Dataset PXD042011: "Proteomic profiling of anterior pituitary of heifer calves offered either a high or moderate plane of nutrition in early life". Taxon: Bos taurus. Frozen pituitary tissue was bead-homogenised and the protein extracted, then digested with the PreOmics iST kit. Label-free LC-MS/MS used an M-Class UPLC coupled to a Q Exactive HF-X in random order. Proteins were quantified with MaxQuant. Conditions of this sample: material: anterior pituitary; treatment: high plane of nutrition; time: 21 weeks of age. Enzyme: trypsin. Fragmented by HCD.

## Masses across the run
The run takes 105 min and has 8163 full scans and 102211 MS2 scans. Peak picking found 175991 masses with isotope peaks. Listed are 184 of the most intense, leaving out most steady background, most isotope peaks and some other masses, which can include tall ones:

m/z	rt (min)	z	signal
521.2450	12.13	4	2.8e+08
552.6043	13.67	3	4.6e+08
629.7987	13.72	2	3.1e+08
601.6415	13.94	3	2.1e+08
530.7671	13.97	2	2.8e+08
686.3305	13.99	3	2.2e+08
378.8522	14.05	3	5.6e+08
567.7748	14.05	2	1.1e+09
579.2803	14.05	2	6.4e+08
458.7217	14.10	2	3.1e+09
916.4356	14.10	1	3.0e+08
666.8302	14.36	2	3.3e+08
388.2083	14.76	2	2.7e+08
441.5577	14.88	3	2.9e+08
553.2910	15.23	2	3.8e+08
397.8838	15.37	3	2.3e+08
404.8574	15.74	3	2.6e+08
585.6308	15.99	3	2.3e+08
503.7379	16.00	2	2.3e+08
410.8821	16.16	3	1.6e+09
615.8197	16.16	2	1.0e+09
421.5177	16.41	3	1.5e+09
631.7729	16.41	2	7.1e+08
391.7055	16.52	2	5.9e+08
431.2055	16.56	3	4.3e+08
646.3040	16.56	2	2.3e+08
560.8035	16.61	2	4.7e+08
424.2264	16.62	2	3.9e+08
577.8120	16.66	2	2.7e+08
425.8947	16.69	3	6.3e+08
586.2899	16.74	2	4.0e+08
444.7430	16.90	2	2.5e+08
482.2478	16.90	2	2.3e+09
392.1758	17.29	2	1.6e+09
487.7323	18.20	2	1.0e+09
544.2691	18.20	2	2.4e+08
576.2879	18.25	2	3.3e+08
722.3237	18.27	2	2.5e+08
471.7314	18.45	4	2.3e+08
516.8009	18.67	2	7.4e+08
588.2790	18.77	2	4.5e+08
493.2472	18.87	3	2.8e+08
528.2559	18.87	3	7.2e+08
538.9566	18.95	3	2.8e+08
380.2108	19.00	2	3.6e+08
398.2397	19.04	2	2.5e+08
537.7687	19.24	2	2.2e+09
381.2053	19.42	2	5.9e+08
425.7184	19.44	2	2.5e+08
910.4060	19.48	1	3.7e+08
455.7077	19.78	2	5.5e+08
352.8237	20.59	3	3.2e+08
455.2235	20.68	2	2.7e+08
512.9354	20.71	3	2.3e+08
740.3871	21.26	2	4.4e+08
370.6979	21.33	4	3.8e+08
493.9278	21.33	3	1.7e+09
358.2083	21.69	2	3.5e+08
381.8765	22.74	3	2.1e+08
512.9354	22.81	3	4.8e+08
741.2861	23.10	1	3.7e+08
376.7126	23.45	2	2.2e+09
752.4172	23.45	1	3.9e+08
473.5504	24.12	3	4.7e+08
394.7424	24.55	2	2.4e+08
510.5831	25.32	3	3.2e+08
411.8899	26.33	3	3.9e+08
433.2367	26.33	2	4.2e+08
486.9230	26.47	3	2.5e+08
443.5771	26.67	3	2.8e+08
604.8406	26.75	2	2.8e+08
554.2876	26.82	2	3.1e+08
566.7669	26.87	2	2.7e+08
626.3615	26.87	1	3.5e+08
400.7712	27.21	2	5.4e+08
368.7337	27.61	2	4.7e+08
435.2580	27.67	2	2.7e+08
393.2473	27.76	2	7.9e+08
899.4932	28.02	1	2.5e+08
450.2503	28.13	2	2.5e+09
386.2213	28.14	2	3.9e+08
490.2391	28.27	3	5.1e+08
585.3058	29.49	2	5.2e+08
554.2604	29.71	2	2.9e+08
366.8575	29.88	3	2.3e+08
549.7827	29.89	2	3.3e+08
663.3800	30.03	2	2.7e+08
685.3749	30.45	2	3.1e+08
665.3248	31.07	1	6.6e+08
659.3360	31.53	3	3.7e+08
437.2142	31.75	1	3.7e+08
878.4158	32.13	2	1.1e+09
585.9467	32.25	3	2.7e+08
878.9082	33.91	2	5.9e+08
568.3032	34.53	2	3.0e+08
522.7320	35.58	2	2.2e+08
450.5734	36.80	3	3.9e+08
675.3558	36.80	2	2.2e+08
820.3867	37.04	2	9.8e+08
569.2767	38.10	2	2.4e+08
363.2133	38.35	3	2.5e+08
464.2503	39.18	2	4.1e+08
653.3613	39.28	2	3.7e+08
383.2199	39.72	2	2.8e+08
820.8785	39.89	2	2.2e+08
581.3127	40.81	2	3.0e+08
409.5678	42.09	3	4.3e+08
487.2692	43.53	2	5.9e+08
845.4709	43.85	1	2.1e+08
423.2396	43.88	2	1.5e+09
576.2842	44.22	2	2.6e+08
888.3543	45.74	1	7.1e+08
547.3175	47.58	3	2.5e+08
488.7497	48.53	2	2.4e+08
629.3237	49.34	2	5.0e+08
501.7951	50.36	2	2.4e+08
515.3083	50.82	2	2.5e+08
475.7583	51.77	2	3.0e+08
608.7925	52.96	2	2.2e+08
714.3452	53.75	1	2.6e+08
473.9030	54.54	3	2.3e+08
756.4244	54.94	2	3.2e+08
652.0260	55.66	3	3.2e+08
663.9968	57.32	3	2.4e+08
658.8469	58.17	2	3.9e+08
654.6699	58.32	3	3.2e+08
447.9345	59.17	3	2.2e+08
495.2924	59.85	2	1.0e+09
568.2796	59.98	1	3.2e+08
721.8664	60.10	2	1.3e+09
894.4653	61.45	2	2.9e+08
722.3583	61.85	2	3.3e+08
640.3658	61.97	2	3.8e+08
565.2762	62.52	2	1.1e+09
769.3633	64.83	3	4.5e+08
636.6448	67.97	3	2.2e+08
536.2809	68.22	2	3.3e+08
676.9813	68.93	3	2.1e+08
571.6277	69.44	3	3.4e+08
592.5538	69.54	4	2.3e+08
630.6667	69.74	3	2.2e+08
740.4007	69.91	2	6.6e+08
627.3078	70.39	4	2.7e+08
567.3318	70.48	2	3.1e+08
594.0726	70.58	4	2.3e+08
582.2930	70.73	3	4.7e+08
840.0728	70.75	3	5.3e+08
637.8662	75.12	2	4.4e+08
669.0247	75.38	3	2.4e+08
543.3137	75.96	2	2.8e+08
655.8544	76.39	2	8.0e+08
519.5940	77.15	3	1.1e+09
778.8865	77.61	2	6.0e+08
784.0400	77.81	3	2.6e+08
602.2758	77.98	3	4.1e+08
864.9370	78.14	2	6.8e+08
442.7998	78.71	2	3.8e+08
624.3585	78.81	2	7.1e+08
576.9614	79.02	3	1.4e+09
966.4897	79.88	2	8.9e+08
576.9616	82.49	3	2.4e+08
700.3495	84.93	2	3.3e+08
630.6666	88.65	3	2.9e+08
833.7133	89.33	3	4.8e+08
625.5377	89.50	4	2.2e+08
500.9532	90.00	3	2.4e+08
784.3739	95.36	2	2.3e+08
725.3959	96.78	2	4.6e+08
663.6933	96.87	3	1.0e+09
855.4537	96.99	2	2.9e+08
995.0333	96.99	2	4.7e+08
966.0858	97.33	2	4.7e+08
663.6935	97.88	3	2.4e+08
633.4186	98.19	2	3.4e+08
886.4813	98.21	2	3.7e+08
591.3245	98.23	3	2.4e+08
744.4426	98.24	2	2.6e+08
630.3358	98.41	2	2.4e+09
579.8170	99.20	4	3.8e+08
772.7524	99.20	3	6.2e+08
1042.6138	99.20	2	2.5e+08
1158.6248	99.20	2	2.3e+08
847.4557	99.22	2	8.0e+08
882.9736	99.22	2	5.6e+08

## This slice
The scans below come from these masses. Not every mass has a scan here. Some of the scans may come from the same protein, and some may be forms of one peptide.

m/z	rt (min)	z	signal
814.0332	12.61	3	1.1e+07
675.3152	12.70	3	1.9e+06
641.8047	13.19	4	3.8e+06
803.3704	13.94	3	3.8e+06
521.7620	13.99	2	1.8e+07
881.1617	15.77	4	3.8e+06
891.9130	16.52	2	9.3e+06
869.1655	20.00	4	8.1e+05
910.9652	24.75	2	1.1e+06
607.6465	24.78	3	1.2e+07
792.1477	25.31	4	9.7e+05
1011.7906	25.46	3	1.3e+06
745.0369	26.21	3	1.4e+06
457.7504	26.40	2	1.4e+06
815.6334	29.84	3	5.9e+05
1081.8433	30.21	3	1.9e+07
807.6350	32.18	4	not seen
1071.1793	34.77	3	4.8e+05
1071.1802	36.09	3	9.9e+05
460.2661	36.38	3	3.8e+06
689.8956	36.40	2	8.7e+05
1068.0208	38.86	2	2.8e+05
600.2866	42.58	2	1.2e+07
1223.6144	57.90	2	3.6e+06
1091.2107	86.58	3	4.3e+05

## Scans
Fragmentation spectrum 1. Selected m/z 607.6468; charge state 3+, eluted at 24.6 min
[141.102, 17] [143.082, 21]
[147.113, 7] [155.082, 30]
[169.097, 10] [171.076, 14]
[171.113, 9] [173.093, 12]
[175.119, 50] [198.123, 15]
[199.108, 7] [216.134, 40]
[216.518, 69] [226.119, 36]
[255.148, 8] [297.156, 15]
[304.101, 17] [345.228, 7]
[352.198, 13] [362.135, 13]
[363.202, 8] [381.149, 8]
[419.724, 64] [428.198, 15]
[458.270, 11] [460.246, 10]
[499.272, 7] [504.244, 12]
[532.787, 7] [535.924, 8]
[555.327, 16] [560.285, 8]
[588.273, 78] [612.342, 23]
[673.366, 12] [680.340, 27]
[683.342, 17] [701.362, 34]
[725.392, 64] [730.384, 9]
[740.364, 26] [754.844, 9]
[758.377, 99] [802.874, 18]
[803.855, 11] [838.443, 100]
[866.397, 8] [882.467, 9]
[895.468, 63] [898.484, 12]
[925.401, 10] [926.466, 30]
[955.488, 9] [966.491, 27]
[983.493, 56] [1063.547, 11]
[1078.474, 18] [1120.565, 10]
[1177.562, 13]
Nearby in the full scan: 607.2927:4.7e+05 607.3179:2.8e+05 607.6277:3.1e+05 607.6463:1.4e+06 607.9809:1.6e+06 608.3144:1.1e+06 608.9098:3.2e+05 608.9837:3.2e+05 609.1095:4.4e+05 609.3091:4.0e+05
ID: RGSTGEIGPAGP[+15.9949]P[+15.9949]GPP[+15.9949]GLR
Probability: 0.90
Protein: Collagen alpha-2(I) chain (COL1A2, P02465)
Assigned peaks: {"175.119": "y1", "345.228": "y3", "458.270": "y4", "555.327": "y5", "612.342": "y6", "725.392": "y7", "363.202": "y7++", "838.443": "y8", "419.724": "y8++", "895.468": "y9", "966.491": "y10", "1063.547": "y11", "1120.565": "y12", "588.273": "b6", "701.362": "b7", "758.377": "b8", "926.466": "b10", "983.493": "b11", "683.342": "b7-H2O", "740.364": "b8-H2O", "673.366": "a7", "730.384": "a8", "141.102": "int PA-CO", "143.082": "int GP[+15.9949]-CO", "155.082": "int GP", "169.097": "int PA", "171.076": "int GP[+15.9949]", "171.113": "int IG", "226.119": "int GPA"}

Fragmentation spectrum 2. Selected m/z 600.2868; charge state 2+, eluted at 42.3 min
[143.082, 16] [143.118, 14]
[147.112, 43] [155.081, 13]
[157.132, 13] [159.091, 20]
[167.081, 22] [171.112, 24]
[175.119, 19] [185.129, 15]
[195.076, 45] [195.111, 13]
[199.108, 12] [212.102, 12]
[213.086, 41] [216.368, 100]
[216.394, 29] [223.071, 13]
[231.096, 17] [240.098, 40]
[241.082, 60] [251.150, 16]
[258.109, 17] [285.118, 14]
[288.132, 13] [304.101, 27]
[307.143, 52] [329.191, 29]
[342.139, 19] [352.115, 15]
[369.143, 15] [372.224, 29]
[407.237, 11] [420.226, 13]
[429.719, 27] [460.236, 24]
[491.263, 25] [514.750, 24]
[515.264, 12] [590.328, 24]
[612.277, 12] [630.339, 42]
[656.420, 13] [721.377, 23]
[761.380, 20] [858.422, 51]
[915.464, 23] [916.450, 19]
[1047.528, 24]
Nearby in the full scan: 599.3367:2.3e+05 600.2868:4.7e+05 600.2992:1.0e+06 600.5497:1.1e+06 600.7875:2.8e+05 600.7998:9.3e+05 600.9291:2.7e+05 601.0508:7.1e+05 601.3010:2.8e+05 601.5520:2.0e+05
ID: GGGP[+15.9949]GPMGLMGPR
Probability: 0.90
Protein: Collagen alpha-2(I) chain (COL1A2, P02465)
Assigned peaks: {"175.119": "y1", "329.191": "y3", "460.236": "y4", "630.339": "y6", "761.380": "y7", "858.422": "y8", "429.719": "y8++", "915.464": "y9", "514.750": "y10++", "285.118": "b4", "342.139": "b5"}

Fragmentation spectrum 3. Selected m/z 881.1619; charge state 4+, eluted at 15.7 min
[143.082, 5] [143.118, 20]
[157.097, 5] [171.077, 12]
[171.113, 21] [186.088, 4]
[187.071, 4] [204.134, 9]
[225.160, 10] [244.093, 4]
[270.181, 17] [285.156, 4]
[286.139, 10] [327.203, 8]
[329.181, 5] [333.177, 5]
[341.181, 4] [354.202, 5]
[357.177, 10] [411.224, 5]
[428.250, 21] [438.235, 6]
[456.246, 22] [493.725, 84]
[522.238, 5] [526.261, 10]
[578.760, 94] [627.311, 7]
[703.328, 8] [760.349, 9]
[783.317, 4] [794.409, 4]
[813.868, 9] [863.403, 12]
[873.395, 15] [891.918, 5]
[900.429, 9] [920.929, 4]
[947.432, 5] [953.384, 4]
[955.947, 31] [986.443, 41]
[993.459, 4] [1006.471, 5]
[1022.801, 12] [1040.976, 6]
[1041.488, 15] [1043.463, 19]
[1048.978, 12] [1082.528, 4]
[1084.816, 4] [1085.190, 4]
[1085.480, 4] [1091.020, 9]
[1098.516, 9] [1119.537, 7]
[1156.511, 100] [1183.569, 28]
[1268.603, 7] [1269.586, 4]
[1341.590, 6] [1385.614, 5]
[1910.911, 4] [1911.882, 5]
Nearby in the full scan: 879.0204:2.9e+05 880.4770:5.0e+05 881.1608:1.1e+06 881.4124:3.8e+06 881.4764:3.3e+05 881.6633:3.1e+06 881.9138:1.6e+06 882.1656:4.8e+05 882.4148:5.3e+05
ID: unassigned

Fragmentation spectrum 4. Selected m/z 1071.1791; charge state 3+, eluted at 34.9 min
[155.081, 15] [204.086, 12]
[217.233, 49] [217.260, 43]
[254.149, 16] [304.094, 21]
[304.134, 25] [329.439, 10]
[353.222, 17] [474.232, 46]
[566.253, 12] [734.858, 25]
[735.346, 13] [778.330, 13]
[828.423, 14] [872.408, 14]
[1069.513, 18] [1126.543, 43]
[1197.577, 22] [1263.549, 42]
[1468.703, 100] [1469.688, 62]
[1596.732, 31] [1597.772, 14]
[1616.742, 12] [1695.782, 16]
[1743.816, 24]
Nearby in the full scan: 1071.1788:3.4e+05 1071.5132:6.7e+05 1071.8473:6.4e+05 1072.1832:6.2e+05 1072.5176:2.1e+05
ID: GPSGPP[+15.9949]GPDGNKGEPGVVGAP[+15.9949]GTAGPSGPSGLP[+15.9949]GER
Probability: 0.35
Alternatives: another sequence or form, probability 0.65
Protein: Collagen alpha-2(I) chain (COL1A2, P02465), if the peptide is right
Assigned peaks: {"474.232": "y4", "828.423": "y8", "1069.513": "y11", "1126.543": "y12", "1197.577": "y13", "1468.703": "y16", "734.858": "y16++", "1596.732": "y18", "155.081": "b2", "566.253": "b7", "778.330": "b9", "1263.549": "b14", "1743.816": "b20", "872.408": "b20++", "1597.772": "b18-H2O", "254.149": "int PGV"}

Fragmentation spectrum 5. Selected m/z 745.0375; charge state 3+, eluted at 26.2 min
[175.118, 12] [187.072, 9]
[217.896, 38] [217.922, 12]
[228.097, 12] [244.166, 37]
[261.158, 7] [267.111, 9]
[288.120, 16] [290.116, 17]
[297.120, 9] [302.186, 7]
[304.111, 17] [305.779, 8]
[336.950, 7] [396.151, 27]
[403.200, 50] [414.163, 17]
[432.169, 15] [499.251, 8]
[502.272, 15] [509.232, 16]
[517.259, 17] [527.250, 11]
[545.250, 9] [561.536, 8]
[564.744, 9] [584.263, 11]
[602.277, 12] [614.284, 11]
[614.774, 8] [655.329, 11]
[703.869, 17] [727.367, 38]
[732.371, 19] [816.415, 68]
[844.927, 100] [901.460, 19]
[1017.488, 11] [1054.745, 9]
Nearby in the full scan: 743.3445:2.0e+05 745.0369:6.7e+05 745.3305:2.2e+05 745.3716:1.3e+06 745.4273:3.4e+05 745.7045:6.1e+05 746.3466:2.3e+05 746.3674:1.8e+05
ID: GSTGEIGPAGPP[+15.9949]GPP[+15.9949]GLRGNP[+15.9949]GSR
Probability: 0.30
Alternatives: another sequence or form, probability 0.70
Protein: Collagen alpha-2(I) chain (COL1A2, P02465), if the peptide is right
Assigned peaks: {"175.118": "y1", "655.329": "y13++", "703.869": "y14++", "732.371": "y15++", "816.415": "y17++", "844.927": "y18++", "432.169": "b5", "545.250": "b6", "602.277": "b7", "901.460": "b20++", "228.097": "b3-H2O", "414.163": "b5-H2O", "527.250": "b6-H2O", "584.263": "b7-H2O", "517.259": "a6", "187.072": "int GE", "288.120": "int TGE"}

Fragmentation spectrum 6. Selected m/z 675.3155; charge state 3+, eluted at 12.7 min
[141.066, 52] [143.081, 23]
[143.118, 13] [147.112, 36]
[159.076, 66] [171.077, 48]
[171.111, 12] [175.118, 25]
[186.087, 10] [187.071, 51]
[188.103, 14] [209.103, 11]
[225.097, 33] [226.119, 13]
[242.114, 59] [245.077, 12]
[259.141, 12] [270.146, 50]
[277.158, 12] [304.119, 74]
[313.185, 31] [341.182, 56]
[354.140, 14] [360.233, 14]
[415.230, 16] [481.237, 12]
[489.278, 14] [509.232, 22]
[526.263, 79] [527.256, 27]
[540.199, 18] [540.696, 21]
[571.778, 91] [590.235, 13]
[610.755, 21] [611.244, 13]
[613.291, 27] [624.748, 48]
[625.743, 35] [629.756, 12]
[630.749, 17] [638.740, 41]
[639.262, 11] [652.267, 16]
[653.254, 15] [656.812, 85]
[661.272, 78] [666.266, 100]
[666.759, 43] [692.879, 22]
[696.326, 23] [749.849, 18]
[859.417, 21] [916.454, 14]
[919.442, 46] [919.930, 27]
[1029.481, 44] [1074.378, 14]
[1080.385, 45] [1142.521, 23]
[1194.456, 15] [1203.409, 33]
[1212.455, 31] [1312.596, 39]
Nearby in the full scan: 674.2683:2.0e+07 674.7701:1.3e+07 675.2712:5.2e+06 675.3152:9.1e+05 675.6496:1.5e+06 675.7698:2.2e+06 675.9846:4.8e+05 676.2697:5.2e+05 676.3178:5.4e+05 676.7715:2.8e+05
ID: GEP[+15.9949]GAVGQP[+15.9949]GP[+15.9949]P[+15.9949]GPSGEEGKR
Probability: 0.70
Alternatives: another sequence or form, probability 0.30
Protein: Collagen alpha-2(I) chain (COL1A2, P02465), if the peptide is right
Assigned peaks: {"175.118": "y1", "360.233": "y3", "489.278": "y4", "859.417": "y8", "916.454": "y9", "1029.481": "y10", "571.778": "y11++", "1312.596": "y13", "656.812": "y13++", "919.442": "y19++", "613.291": "y19+++", "187.071": "b2", "527.256": "b6", "509.232": "b6-H2O", "159.076": "a2", "242.114": "int P[+15.9949]GA", "341.182": "int P[+15.9949]GAV", "526.263": "int P[+15.9949]GAVGQ"}

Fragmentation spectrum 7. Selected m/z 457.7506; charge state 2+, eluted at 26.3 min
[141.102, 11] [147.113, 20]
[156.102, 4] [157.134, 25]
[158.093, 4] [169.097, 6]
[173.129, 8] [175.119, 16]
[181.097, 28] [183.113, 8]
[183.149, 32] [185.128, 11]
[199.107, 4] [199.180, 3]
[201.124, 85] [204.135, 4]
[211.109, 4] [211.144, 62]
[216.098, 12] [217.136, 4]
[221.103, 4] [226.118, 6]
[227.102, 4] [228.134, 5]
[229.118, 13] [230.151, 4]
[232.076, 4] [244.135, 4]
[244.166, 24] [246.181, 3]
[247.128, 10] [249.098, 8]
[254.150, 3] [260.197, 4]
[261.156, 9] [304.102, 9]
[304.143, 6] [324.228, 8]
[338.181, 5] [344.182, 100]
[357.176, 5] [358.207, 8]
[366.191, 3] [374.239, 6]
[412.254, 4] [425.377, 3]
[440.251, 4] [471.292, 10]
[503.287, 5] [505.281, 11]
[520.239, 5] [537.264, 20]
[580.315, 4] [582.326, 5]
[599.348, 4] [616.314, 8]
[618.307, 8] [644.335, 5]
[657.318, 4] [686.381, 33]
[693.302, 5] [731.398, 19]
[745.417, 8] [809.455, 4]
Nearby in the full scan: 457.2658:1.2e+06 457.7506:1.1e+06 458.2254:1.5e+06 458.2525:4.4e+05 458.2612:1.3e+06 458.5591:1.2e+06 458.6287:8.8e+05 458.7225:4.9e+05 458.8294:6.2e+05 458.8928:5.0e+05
ID: DLSQLNPK
Probability: 0.99
Protein: THUMP domain-containing protein 1 (THUMPD1, Q24K03)
Assigned peaks: {"147.113": "y1", "244.166": "y2", "358.207": "y3", "471.292": "y4", "599.348": "y5", "686.381": "y6", "229.118": "b2", "582.326": "y5-NH3", "211.109": "b2-H2O", "201.124": "a2"}

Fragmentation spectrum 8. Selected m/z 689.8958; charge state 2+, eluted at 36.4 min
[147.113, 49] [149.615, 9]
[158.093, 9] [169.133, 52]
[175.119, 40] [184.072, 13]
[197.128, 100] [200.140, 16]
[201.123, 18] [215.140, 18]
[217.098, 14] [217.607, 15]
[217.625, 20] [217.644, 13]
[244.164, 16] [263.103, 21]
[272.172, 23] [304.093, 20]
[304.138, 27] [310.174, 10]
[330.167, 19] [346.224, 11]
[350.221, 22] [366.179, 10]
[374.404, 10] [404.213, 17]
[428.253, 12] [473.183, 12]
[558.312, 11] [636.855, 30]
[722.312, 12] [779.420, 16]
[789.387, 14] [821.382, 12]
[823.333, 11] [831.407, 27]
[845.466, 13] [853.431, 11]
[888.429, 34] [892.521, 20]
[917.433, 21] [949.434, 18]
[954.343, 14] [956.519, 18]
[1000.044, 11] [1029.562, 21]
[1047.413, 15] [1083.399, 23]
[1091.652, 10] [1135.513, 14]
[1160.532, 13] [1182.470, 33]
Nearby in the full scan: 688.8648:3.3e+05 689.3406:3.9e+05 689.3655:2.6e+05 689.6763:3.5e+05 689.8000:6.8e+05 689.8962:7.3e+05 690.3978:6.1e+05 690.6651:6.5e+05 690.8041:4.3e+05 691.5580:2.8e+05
ID: LVHHILQDIYK
Probability: 0.90
Protein: THUMP domain-containing protein 1 (THUMPD1, Q24K03)
Assigned peaks: {"147.113": "y1", "310.174": "y2", "779.420": "y6", "892.521": "y7", "1029.562": "y8", "350.221": "b3", "956.519": "b8"}

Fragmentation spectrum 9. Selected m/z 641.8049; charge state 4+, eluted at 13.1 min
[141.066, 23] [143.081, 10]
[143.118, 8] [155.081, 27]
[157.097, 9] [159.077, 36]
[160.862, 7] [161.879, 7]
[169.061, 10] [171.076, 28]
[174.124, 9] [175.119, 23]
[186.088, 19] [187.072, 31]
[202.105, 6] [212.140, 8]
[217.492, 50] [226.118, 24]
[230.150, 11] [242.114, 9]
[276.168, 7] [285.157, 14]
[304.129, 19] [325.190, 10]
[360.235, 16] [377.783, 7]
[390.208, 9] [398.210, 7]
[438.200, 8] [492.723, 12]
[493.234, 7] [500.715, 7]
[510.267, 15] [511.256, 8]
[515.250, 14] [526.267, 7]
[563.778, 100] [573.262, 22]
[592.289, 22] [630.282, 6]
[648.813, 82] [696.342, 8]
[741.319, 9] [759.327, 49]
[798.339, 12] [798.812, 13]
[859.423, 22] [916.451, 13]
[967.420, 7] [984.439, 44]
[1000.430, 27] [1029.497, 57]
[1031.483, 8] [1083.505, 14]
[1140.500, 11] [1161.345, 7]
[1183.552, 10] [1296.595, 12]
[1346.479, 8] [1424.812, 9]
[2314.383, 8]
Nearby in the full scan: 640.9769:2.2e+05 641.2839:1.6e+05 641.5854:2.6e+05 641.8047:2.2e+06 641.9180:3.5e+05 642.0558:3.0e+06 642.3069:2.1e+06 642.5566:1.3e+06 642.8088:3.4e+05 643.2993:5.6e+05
ID: GESGNKGEPGAVGQP[+15.9949]GPP[+15.9949]GPSGEEGKR
Probability: 0.90
Protein: Collagen alpha-2(I) chain (COL1A2, P02465)
Assigned peaks: {"175.119": "y1", "360.235": "y3", "859.423": "y8", "916.451": "y9", "1029.497": "y10", "515.250": "y10++", "563.778": "y11++", "592.289": "y12++", "648.813": "y13++", "187.072": "b2", "573.262": "b6", "630.282": "b7", "759.327": "b8", "984.439": "b11", "492.723": "b11++", "1083.505": "b12", "169.061": "b2-H2O", "741.319": "b8-H2O", "967.420": "b11-NH3", "159.077": "a2", "143.081": "int P[+15.9949]G-CO", "155.081": "int PG", "157.097": "int VG", "171.076": "int P[+15.9949]G", "186.088": "int GQ", "226.118": "int PGA", "242.114": "int QP[+15.9949]", "285.157": "int VGQ", "438.200": "int P[+15.9949]GPP[+15.9949]G", "510.267": "int PGAVGQ"}

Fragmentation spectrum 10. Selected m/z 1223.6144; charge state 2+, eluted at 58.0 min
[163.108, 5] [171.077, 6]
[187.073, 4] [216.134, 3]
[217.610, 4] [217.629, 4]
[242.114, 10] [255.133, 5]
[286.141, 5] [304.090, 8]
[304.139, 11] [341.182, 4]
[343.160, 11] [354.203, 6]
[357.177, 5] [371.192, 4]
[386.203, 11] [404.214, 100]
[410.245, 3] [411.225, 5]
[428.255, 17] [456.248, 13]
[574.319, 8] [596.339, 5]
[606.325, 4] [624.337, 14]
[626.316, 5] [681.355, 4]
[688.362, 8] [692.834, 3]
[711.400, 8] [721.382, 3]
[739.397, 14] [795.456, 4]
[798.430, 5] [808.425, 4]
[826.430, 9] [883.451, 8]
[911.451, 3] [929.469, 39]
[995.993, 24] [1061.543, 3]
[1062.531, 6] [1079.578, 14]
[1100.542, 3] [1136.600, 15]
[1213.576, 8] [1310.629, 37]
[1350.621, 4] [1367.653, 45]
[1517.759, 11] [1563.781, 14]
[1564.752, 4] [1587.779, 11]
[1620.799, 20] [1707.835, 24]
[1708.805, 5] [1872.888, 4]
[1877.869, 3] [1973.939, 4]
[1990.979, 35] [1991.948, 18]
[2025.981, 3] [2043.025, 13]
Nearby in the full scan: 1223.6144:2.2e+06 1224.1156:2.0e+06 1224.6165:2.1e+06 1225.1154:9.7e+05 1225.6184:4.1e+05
ID: GEVGLP[+15.9949]GLSGPVGP[+15.9949]P[+15.9949]GNP[+15.9949]GANGLP[+15.9949]GAK
Probability: 0.40
Alternatives: another sequence or form, probability 0.60
Protein: Collagen alpha-2(I) chain (COL1A2, P02465), if the peptide is right
Assigned peaks: {"1310.629": "y14", "1367.653": "y15", "1563.781": "y17", "1620.799": "y18", "1707.835": "y19", "1990.979": "y22", "995.993": "y22++", "187.073": "b2", "286.141": "b3", "343.160": "b4", "456.248": "b5", "626.316": "b7", "739.397": "b8", "826.430": "b9", "883.451": "b10", "1079.578": "b12", "1136.600": "b13", "371.192": "y4-NH3", "1350.621": "y15-NH3", "1973.939": "y22-NH3", "721.382": "b8-H2O", "808.425": "b9-H2O", "711.400": "a8", "798.430": "a9", "171.077": "int P[+15.9949]G", "242.114": "int SGP", "341.182": "int GLP[+15.9949]G"}

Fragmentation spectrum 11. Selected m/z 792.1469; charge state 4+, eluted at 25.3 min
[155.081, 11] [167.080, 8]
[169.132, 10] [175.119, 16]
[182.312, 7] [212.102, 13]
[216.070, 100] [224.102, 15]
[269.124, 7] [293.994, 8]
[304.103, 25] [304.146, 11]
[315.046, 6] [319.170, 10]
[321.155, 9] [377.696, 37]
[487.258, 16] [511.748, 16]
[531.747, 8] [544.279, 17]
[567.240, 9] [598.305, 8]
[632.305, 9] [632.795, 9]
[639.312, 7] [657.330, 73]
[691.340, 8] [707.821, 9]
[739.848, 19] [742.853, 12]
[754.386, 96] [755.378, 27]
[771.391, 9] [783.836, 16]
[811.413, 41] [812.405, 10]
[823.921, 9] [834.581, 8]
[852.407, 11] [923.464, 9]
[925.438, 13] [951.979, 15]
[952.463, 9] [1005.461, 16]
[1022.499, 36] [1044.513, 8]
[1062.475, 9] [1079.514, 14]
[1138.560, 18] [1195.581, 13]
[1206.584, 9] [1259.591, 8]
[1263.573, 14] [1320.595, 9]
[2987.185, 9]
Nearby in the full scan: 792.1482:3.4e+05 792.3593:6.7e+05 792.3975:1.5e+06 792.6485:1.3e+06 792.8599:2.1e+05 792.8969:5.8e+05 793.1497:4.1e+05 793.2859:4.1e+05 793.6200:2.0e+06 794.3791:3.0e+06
ID: GTKGP[+15.9949]KGENGPVGPTGPVGAAGPSGPNGPP[+15.9949]GPAGSR
Probability: 0.30
Alternatives: GTKGPKGENGP[+15.9949]VGPTGPVGAAGPSGPNGPP[+15.9949]GPAGSR, probability 0.05; another sequence or form, probability 0.65
Protein: Collagen alpha-2(I) chain (COL1A2, P02465), if the peptide is right
Assigned peaks (top candidate): {"175.119": "y1", "319.170": "y3", "487.258": "y5", "544.279": "y6", "657.330": "y7", "754.386": "y8", "377.696": "y8++", "811.413": "y9", "925.438": "y10", "1022.499": "y11", "511.748": "y11++", "1079.514": "y12", "1263.573": "y14", "632.305": "y14++", "1320.595": "y15", "771.391": "b8", "1138.560": "b12", "1195.581": "b13", "598.305": "b13++", "823.921": "b18++", "923.464": "b21++", "951.979": "b22++", "1206.584": "b28++", "639.312": "y7-H2O", "1005.461": "y11-NH3", "1062.475": "y12-NH3", "531.747": "y12-NH3++", "155.081": "int GP", "212.102": "int PN", "269.124": "int NGP"}

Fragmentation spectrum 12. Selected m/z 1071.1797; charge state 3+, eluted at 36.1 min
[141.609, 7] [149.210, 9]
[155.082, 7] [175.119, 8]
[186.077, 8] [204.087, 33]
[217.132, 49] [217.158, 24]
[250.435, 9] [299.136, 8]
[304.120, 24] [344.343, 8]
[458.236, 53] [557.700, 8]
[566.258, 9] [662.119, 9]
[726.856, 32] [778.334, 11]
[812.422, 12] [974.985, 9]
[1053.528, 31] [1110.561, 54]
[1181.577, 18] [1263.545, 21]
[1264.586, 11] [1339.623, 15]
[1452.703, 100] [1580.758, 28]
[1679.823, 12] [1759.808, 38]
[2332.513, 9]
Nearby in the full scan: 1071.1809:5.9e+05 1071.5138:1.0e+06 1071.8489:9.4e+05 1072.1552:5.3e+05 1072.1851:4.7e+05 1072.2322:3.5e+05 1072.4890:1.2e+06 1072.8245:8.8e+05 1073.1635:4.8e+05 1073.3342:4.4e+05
ID: GPSGPP[+15.9949]GPDGNKGEP[+15.9949]GVVGAP[+15.9949]GTAGPSGPSGLPGER
Probability: 0.35
Alternatives: another sequence or form, probability 0.65
Protein: Collagen alpha-2(I) chain (COL1A2, P02465), if the peptide is right
Assigned peaks: {"175.119": "y1", "458.236": "y4", "812.422": "y8", "1053.528": "y11", "1110.561": "y12", "1181.577": "y13", "1452.703": "y16", "726.856": "y16++", "1580.758": "y18", "1679.823": "y19", "974.985": "y22++", "155.082": "b2", "299.136": "b4", "566.258": "b7", "778.334": "b9", "1263.545": "b14", "1759.808": "b20"}

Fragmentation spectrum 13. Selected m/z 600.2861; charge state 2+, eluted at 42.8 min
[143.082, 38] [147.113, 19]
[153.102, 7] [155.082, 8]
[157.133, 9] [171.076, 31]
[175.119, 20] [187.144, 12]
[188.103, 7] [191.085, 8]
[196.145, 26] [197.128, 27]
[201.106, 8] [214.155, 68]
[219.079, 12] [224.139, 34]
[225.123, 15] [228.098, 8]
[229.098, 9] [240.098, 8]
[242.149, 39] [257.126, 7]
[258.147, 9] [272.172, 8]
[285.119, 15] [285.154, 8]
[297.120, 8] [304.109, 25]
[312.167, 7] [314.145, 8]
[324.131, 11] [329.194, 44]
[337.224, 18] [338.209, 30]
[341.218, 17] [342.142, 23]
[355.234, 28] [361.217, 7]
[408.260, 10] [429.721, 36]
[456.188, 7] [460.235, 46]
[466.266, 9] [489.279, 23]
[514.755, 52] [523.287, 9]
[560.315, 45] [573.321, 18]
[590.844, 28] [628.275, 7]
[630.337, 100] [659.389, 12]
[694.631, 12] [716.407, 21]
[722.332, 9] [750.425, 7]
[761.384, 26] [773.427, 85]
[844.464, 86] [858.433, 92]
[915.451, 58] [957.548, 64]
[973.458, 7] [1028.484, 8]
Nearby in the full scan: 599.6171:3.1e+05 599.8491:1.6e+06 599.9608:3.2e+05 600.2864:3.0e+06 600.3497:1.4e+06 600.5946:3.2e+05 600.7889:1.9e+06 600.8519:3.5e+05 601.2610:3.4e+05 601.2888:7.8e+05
The same precursor as scan 2. Shared peaks include scan 2's y3, y4, y6, y7, y8, y8++, y9 and y10++.
ID: GGGP[+15.9949]GPMGLMGPR
Probability: 0.99
Protein: Collagen alpha-2(I) chain (COL1A2, P02465)
Assigned peaks: {"175.119": "y1", "272.172": "y2", "329.194": "y3", "460.235": "y4", "573.321": "y5", "630.337": "y6", "761.384": "y7", "858.433": "y8", "429.721": "y8++", "915.451": "y9", "514.755": "y10++", "285.119": "b4", "342.142": "b5", "312.167": "y3-NH3", "324.131": "b5-H2O", "722.332": "b9-H2O", "257.126": "a4", "314.145": "a5", "228.098": "int GGP[+15.9949]", "456.188": "int P[+15.9949]GPMG"}
Apparently also in the isolation window: QLLAGGVAGAVSR (2+, m/z 599.85): b2 242.149, b3 355.234, y3 361.217, y5 489.279, y6 560.315, y7 659.389, y8 716.407, y9 773.427, y10 844.464, y11 957.548

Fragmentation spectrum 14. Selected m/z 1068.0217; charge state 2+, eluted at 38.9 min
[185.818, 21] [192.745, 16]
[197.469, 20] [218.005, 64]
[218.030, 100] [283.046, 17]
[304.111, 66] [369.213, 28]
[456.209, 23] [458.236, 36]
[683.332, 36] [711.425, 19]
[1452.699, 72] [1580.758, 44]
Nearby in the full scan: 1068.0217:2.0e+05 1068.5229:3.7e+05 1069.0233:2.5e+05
ID: GEP[+15.9949]GVVGAP[+15.9949]GTAGPSGPSGLPGER
Probability: 0.30
Alternatives: another sequence or form, probability 0.70
Protein: Collagen alpha-2(I) chain (COL1A2, P02465), if the peptide is right
Assigned peaks: {"458.236": "y4", "1452.699": "y16", "1580.758": "y18", "456.209": "b5", "683.332": "b8", "369.213": "int P[+15.9949]GVV"}

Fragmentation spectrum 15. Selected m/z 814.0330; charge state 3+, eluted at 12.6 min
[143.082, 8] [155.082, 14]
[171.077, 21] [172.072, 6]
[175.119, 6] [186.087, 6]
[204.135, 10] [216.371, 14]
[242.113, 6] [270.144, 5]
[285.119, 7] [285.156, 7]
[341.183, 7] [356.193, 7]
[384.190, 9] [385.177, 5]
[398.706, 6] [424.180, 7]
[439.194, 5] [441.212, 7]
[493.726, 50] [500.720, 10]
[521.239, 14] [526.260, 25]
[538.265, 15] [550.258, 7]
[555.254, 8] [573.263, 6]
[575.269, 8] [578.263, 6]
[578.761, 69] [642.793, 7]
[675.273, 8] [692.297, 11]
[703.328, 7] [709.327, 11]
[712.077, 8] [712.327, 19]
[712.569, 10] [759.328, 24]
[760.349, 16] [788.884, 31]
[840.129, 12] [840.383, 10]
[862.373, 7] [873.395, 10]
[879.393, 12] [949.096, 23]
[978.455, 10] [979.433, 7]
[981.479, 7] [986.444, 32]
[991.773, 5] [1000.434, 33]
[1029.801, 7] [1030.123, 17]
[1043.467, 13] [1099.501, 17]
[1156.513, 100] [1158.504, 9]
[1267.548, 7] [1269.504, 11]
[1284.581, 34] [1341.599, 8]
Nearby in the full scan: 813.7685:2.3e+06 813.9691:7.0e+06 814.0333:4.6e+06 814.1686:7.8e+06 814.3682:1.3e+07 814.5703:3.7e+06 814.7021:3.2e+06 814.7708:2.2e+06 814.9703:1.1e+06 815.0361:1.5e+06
ID: GESGNKGEP[+15.9949]GAVGQP[+15.9949]GP[+15.9949]P[+15.9949]GPSGEEGK
Probability: 0.40
Alternatives: another sequence or form, probability 0.60
Protein: Collagen alpha-2(I) chain (COL1A2, P02465), if the peptide is right
Assigned peaks: {"204.135": "y2", "703.328": "y7", "760.349": "y8", "873.395": "y9", "986.444": "y10", "493.726": "y10++", "1043.467": "y11", "1341.599": "y14", "573.263": "b6", "759.328": "b8", "1000.434": "b11", "500.720": "b11++", "1099.501": "b12", "550.258": "b12++", "578.761": "b13++", "1284.581": "b14", "642.793": "b14++", "712.327": "y15-NH3++", "555.254": "b6-H2O", "1267.548": "b14-NH3", "143.082": "int P[+15.9949]G-CO", "155.082": "int GP", "171.077": "int P[+15.9949]G", "172.072": "int GN", "186.087": "int GQ", "242.113": "int QP[+15.9949]", "285.156": "int VGQ", "341.183": "int P[+15.9949]GAV", "356.193": "int AVGQ", "526.260": "int P[+15.9949]GAVGQ"}

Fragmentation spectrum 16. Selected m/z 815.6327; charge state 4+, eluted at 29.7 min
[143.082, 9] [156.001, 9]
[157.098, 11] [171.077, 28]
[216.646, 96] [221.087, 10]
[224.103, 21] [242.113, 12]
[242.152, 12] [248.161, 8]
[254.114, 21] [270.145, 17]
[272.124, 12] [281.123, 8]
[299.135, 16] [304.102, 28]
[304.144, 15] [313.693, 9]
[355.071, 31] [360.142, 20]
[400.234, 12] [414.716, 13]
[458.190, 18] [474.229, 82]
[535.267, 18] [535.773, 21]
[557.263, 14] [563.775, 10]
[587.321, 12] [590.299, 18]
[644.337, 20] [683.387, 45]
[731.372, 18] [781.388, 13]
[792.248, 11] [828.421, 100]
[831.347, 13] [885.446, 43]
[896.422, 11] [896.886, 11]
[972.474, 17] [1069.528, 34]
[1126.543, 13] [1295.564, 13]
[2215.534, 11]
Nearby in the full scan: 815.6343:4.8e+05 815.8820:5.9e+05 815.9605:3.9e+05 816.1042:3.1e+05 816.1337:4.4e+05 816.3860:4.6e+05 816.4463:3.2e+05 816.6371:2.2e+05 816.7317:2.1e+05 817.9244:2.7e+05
ID: GPSGP[+15.9949]P[+15.9949]GP[+15.9949]DGNKGEP[+15.9949]GVVGAP[+15.9949]GTAGPSGPSGLP[+15.9949]GER
Probability: 0.30
Alternatives: another sequence or form, probability 0.70
Protein: Collagen alpha-2(I) chain (COL1A2, P02465), if the peptide is right
Assigned peaks: {"474.229": "y4", "587.321": "y5", "644.337": "y6", "731.372": "y7", "828.421": "y8", "414.716": "y8++", "885.446": "y9", "972.474": "y10", "1069.528": "y11", "535.267": "y11++", "1126.543": "y12", "563.775": "y12++", "242.113": "b3", "299.135": "b4", "1295.564": "b14", "896.422": "b20++", "590.299": "y13-H2O++", "224.103": "b3-H2O", "281.123": "b4-H2O", "143.082": "int GP[+15.9949]-CO", "157.098": "int GV", "171.077": "int GP[+15.9949]", "254.114": "int P[+15.9949]GT-H2O", "270.145": "int P[+15.9949]GV", "272.124": "int P[+15.9949]GT", "535.773": "y11++ 13C"}

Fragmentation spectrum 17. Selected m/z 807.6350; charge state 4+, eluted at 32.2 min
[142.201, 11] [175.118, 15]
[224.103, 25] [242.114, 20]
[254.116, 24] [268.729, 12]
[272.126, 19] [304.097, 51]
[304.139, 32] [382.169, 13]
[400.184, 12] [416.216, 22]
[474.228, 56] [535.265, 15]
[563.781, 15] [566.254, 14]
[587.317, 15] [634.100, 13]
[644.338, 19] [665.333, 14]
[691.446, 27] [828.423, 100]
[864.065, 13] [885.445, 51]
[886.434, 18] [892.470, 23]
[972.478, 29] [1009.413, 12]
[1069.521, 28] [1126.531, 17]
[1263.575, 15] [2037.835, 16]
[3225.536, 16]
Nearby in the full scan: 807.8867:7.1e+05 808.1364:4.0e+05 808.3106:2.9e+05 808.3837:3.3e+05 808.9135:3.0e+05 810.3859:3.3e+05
ID: GPSGPP[+15.9949]GPDGNKGEP[+15.9949]GVVGAP[+15.9949]GTAGPSGPSGLP[+15.9949]GER
Probability: 0.35
Alternatives: another sequence or form, probability 0.65
Protein: Collagen alpha-2(I) chain (COL1A2, P02465), if the peptide is right
Assigned peaks: {"175.118": "y1", "474.228": "y4", "587.317": "y5", "644.338": "y6", "828.423": "y8", "885.445": "y9", "972.478": "y10", "1069.521": "y11", "535.265": "y11++", "1126.531": "y12", "563.781": "y12++", "242.114": "b3", "566.254": "b7", "1263.575": "b14", "224.103": "b3-H2O", "254.116": "int P[+15.9949]GT-H2O", "272.126": "int P[+15.9949]GT", "400.184": "int P[+15.9949]GTAG"}

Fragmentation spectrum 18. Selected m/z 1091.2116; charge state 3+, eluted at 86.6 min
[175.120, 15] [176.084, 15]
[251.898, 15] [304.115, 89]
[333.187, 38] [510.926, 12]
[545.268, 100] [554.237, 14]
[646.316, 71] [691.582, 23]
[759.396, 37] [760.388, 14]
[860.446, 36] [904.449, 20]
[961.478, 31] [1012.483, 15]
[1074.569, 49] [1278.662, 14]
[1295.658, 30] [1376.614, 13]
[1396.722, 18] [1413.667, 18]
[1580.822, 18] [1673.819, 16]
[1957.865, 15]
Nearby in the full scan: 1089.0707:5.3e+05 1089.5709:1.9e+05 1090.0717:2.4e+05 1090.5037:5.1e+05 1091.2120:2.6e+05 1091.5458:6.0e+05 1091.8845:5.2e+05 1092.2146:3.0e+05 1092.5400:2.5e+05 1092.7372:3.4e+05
ID: TRSNPENNVGLITLANDC[+57.0215]EVLTTLTPDTGR
Probability: 0.90
Protein: 26S proteasome non-ATPase regulatory subunit 4 (PSMD4, Q58DA0)
Assigned peaks: {"175.120": "y1", "333.187": "y3", "545.268": "y5", "646.316": "y6", "759.396": "y7", "860.446": "y8", "961.478": "y9", "1074.569": "y10", "1012.483": "b9", "1295.658": "b12", "1396.722": "b13", "1580.822": "b15", "1278.662": "b12-NH3"}

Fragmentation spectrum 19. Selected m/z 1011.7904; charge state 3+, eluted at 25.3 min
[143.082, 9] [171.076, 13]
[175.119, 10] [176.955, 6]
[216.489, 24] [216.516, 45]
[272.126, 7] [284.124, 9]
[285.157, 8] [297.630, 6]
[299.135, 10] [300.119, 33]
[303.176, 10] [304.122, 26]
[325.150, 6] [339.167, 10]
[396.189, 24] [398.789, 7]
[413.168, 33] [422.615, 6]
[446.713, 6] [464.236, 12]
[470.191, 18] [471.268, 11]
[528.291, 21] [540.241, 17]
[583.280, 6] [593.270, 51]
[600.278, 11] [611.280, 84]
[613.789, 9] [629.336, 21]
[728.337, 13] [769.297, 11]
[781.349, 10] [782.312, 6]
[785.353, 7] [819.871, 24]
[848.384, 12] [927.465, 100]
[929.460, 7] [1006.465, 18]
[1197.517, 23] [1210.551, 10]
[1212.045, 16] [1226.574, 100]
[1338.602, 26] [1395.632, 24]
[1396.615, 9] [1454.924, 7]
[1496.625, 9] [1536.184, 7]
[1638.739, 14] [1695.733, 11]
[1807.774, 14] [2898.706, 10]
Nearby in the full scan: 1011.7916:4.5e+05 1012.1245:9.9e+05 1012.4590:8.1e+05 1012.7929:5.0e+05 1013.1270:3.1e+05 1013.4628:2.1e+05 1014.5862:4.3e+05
ID: GPP[+15.9949]GASGAP[+15.9949]GPQGFQGP[+15.9949]P[+15.9949]GEP[+15.9949]GEP[+15.9949]GQTGPAGAR
Probability: 0.45
Alternatives: GP[+15.9949]PGASGAP[+15.9949]GPQGFQGP[+15.9949]P[+15.9949]GEP[+15.9949]GEP[+15.9949]GQTGPAGAR, probability 0.25; another sequence or form, probability 0.30
Protein: Collagen alpha-2(I) chain (COL1A2, P02465), if the peptide is right
Assigned peaks (top candidate): {"175.119": "y1", "303.176": "y3", "471.268": "y5", "528.291": "y6", "629.336": "y7", "927.465": "y10", "464.236": "y10++", "1226.574": "y13", "613.789": "y13++", "1638.739": "y17", "819.871": "y17++", "848.384": "y18++", "1212.045": "y25++", "325.150": "b4", "396.189": "b5", "540.241": "b7", "611.280": "b8", "781.349": "b10", "1006.465": "b12", "1210.551": "b14", "1338.602": "b15", "1395.632": "b16", "1807.774": "b20", "593.270": "b8-H2O", "583.280": "a8", "143.082": "int P[+15.9949]G-CO", "171.076": "int P[+15.9949]G", "284.124": "int GP[+15.9949]P[+15.9949]", "299.135": "int QGP[+15.9949]", "300.119": "int P[+15.9949]GE", "339.167": "int PP[+15.9949]GA", "413.168": "int P[+15.9949]P[+15.9949]GE", "470.191": "int P[+15.9949]GEP[+15.9949]G", "600.278": "int P[+15.9949]GPQGF"}

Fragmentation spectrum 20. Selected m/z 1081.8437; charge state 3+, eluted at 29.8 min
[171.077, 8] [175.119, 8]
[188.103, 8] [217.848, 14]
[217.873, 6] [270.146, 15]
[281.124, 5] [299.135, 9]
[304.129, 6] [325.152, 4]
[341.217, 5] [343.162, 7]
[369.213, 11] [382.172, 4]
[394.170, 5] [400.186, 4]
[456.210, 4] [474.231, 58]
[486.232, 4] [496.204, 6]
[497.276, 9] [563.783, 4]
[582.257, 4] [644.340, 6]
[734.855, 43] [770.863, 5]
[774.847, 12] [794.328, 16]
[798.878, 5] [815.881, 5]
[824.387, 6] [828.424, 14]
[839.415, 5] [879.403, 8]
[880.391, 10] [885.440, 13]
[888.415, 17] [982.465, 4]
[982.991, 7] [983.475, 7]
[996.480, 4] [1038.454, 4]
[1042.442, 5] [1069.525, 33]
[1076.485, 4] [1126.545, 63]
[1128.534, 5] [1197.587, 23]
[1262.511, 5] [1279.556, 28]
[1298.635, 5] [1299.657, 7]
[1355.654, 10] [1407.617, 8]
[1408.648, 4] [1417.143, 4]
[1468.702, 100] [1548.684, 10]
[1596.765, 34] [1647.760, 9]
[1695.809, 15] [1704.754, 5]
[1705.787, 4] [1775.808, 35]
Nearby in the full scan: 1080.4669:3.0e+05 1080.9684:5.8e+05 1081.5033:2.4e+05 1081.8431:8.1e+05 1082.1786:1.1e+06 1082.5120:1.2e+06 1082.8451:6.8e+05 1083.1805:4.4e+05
ID: GPSGP[+15.9949]P[+15.9949]GPDGNKGEP[+15.9949]GVVGAP[+15.9949]GTAGPSGPSGLP[+15.9949]GER
Probability: 0.65
Alternatives: GPSGPP[+15.9949]GP[+15.9949]DGNKGEP[+15.9949]GVVGAP[+15.9949]GTAGPSGPSGLP[+15.9949]GER, probability 0.05; another sequence or form, probability 0.30
Protein: Collagen alpha-2(I) chain (COL1A2, P02465), if the peptide is right
Assigned peaks (top candidate): {"175.119": "y1", "474.231": "y4", "644.340": "y6", "828.424": "y8", "885.440": "y9", "1069.525": "y11", "1126.545": "y12", "563.783": "y12++", "1197.587": "y13", "1298.635": "y14", "1355.654": "y15", "1468.702": "y16", "734.855": "y16++", "1596.765": "y18", "798.878": "y18++", "1695.809": "y19", "982.991": "y22++", "299.135": "b4", "582.257": "b7", "794.328": "b9", "1279.556": "b14", "1548.684": "b17", "774.847": "b17++", "1647.760": "b18", "824.387": "b18++", "1704.754": "b19", "1775.808": "b20", "888.415": "b20++", "839.415": "y19-H2O++", "281.124": "b4-H2O", "394.170": "b5-H2O", "1262.511": "b14-NH3", "815.881": "b18-NH3++", "879.403": "b20-H2O++", "171.077": "int GP[+15.9949]", "270.146": "int P[+15.9949]GV", "343.162": "int AP[+15.9949]GT", "369.213": "int P[+15.9949]GVV", "400.186": "int P[+15.9949]GTAG", "496.204": "int P[+15.9949]P[+15.9949]GPD"}

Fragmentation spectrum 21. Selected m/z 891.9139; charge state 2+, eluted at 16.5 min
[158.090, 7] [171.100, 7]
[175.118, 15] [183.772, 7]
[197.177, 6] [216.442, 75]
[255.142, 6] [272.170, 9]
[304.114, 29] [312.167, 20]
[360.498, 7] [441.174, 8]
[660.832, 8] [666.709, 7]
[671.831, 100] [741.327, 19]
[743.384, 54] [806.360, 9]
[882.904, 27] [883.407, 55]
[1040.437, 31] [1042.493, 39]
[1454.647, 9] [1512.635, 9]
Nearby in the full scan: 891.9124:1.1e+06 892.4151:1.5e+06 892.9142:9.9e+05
ID: GPNGDSGRP[+15.9949]GEP[+15.9949]GLMGPR
Probability: 0.35
Alternatives: another sequence or form, probability 0.65
Protein: Collagen alpha-2(I) chain (COL1A2, P02465), if the peptide is right
Assigned peaks: {"175.118": "y1", "272.170": "y2", "743.384": "y7", "1042.493": "y10", "671.831": "y13++", "441.174": "b5", "741.327": "b8", "1040.437": "b11", "1454.647": "b15", "158.090": "y1-NH3", "255.142": "y2-NH3", "312.167": "y3-NH3", "806.360": "y16-NH3++", "882.904": "precursor-H2O++", "883.407": "precursor-NH3++"}

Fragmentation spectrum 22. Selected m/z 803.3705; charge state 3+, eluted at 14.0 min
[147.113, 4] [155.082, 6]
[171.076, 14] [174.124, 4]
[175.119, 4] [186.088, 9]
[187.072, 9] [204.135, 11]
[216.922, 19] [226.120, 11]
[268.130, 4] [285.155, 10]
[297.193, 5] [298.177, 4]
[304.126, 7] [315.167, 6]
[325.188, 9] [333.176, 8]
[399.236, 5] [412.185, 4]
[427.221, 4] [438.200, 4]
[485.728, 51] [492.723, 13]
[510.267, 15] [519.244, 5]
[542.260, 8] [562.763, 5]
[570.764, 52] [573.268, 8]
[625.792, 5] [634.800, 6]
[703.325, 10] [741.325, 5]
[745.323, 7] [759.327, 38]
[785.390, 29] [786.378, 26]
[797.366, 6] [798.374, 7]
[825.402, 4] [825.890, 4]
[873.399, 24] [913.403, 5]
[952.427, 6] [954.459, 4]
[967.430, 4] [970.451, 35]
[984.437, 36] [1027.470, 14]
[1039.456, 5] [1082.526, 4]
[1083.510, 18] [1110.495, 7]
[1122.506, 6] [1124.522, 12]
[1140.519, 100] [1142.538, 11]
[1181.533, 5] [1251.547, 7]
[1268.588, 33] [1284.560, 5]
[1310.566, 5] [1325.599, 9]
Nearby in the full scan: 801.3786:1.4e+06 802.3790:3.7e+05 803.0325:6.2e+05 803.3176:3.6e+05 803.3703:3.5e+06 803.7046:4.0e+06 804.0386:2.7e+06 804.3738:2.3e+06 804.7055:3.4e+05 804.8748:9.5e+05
Relative to scan 9, this peptide measures about 156.10 Da lighter. Recurring here: that scan's b2, b6, b8, b11, b11++ and b12. Moved by the same mass, divided by the ion's charge: scan 9's y3 to 204.135 (y2 here), y8 to 703.325 (y7 here), y10 to 873.399 (y9 here), y11++ to 485.728 (y10++ here).
ID: GESGNKGEPGAVGQP[+15.9949]GPP[+15.9949]GPSGEEGK
Probability: 0.75
Alternatives: another sequence or form, probability 0.25
Protein: Collagen alpha-2(I) chain (COL1A2, P02465), if the peptide is right
Assigned peaks: {"147.113": "y1", "204.135": "y2", "333.176": "y3", "519.244": "y5", "703.325": "y7", "873.399": "y9", "970.451": "y10", "485.728": "y10++", "1027.470": "y11", "1325.599": "y14", "825.402": "y18++", "187.072": "b2", "573.268": "b6", "759.327": "b8", "913.403": "b10", "984.437": "b11", "492.723": "b11++", "1083.510": "b12", "542.260": "b12++", "1140.519": "b13", "570.764": "b13++", "1268.588": "b14", "634.800": "b14++", "315.167": "y3-H2O", "952.427": "y10-H2O", "741.325": "b8-H2O", "1122.506": "b13-H2O", "1251.547": "b14-NH3", "625.792": "b14-H2O++", "797.366": "precursor-H2O+++", "155.082": "int PG", "171.076": "int P[+15.9949]G", "186.088": "int GQ", "226.120": "int PGA", "268.130": "int P[+15.9949]GP", "285.155": "int VGQ", "325.188": "int PGAV", "412.185": "int P[+15.9949]GPSG", "438.200": "int P[+15.9949]GPP[+15.9949]G", "510.267": "int PGAVGQ"}

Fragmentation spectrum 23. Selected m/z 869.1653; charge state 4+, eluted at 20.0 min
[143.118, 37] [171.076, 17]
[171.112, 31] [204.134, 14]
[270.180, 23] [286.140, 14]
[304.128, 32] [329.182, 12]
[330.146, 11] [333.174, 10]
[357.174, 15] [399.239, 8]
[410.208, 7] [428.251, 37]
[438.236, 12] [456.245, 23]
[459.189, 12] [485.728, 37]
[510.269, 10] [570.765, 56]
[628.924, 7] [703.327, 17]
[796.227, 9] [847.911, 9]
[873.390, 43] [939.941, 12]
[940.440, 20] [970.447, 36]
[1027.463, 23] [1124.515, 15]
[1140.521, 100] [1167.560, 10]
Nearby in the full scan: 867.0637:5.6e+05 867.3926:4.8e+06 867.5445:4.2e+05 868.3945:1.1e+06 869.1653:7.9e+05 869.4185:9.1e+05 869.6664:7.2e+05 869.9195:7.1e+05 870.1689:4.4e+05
ID: GLVGEP[+15.9949]GPAGSKGESGNKGEPGAVGQP[+15.9949]GPP[+15.9949]GPSGEEGK
Probability: 0.15
Alternatives: GLVGEPGPAGSKGESGNKGEP[+15.9949]GAVGQP[+15.9949]GPP[+15.9949]GPSGEEGK, probability 0.15; another sequence or form, probability 0.70
Protein: Collagen alpha-2(I) chain (COL1A2, P02465), if the peptide is right
Assigned peaks (top candidate): {"204.134": "y2", "333.174": "y3", "703.327": "y7", "873.390": "y9", "970.447": "y10", "485.728": "y10++", "1027.463": "y11", "1140.521": "y12", "570.765": "y12++", "171.112": "b2", "270.180": "b3", "456.245": "b5", "1167.560": "b26++", "438.236": "b5-H2O", "143.118": "a2", "428.251": "a5", "171.076": "int P[+15.9949]G", "286.140": "int VGE", "510.269": "int PGAVGQ"}

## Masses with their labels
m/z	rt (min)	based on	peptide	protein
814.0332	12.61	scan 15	GESGNKGEP[+15.9949]GAVGQP[+15.9949]GP[+15.9949]P[+15.9949]GPSGEEGK (only a guess)	COL1A2, if the peptide is right
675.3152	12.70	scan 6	GEP[+15.9949]GAVGQP[+15.9949]GP[+15.9949]P[+15.9949]GPSGEEGKR (uncertain)	COL1A2, if the peptide is right
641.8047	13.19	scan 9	GESGNKGEPGAVGQP[+15.9949]GPP[+15.9949]GPSGEEGKR	COL1A2
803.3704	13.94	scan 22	GESGNKGEPGAVGQP[+15.9949]GPP[+15.9949]GPSGEEGK (uncertain)	COL1A2, if the peptide is right
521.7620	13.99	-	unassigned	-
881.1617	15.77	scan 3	unassigned	-
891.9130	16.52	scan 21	GPNGDSGRP[+15.9949]GEP[+15.9949]GLMGPR (only a guess)	COL1A2, if the peptide is right
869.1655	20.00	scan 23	GLVGEP[+15.9949]GPAGSKGESGNKGEPGAVGQP[+15.9949]GPP[+15.9949]GPSGEEGK (only a guess)	COL1A2, if the peptide is right
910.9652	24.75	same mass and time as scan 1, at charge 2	RGSTGEIGPAGP[+15.9949]P[+15.9949]GPP[+15.9949]GLR	COL1A2
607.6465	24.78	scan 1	RGSTGEIGPAGP[+15.9949]P[+15.9949]GPP[+15.9949]GLR	COL1A2
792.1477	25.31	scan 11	GTKGP[+15.9949]KGENGPVGPTGPVGAAGPSGPNGPP[+15.9949]GPAGSR (only a guess)	COL1A2, if the peptide is right
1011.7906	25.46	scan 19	GPP[+15.9949]GASGAP[+15.9949]GPQGFQGP[+15.9949]P[+15.9949]GEP[+15.9949]GEP[+15.9949]GQTGPAGAR (only a guess)	COL1A2, if the peptide is right
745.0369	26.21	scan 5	GSTGEIGPAGPP[+15.9949]GPP[+15.9949]GLRGNP[+15.9949]GSR (only a guess)	COL1A2, if the peptide is right
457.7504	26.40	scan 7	DLSQLNPK	THUMPD1
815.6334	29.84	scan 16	GPSGP[+15.9949]P[+15.9949]GP[+15.9949]DGNKGEP[+15.9949]GVVGAP[+15.9949]GTAGPSGPSGLP[+15.9949]GER (only a guess)	COL1A2, if the peptide is right
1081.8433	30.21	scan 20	GPSGP[+15.9949]P[+15.9949]GPDGNKGEP[+15.9949]GVVGAP[+15.9949]GTAGPSGPSGLP[+15.9949]GER (uncertain)	COL1A2, if the peptide is right
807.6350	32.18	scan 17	GPSGPP[+15.9949]GPDGNKGEP[+15.9949]GVVGAP[+15.9949]GTAGPSGPSGLP[+15.9949]GER (only a guess)	COL1A2, if the peptide is right
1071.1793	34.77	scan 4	GPSGPP[+15.9949]GPDGNKGEPGVVGAP[+15.9949]GTAGPSGPSGLP[+15.9949]GER (only a guess)	COL1A2, if the peptide is right
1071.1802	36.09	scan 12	GPSGPP[+15.9949]GPDGNKGEP[+15.9949]GVVGAP[+15.9949]GTAGPSGPSGLPGER (only a guess)	COL1A2, if the peptide is right
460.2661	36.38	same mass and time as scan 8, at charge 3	LVHHILQDIYK	THUMPD1
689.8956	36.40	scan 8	LVHHILQDIYK	THUMPD1
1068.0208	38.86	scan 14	GEP[+15.9949]GVVGAP[+15.9949]GTAGPSGPSGLPGER (only a guess)	COL1A2, if the peptide is right
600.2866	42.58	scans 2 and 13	GGGP[+15.9949]GPMGLMGPR	COL1A2
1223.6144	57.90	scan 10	GEVGLP[+15.9949]GLSGPVGP[+15.9949]P[+15.9949]GNP[+15.9949]GANGLP[+15.9949]GAK (only a guess)	COL1A2, if the peptide is right
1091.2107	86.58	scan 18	TRSNPENNVGLITLANDC[+57.0215]EVLTTLTPDTGR	PSMD4

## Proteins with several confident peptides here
- Scans 1, 2, 9 and 13: 3 peptides of Collagen alpha-2(I) chain (COL1A2, P02465). These scans cover residues 85-97 and 353-397 of its 1364 residues. Scans 4, 5, 6, 10, 11, 12, 14, 15, 16, 17, 19, 20, 21, 22 and 23 may belong here too.
- Scans 7 and 8: 2 peptides of THUMP domain-containing protein 1 (THUMPD1, Q24K03). These scans cover residues 140-150 and 273-280 of its 357 residues.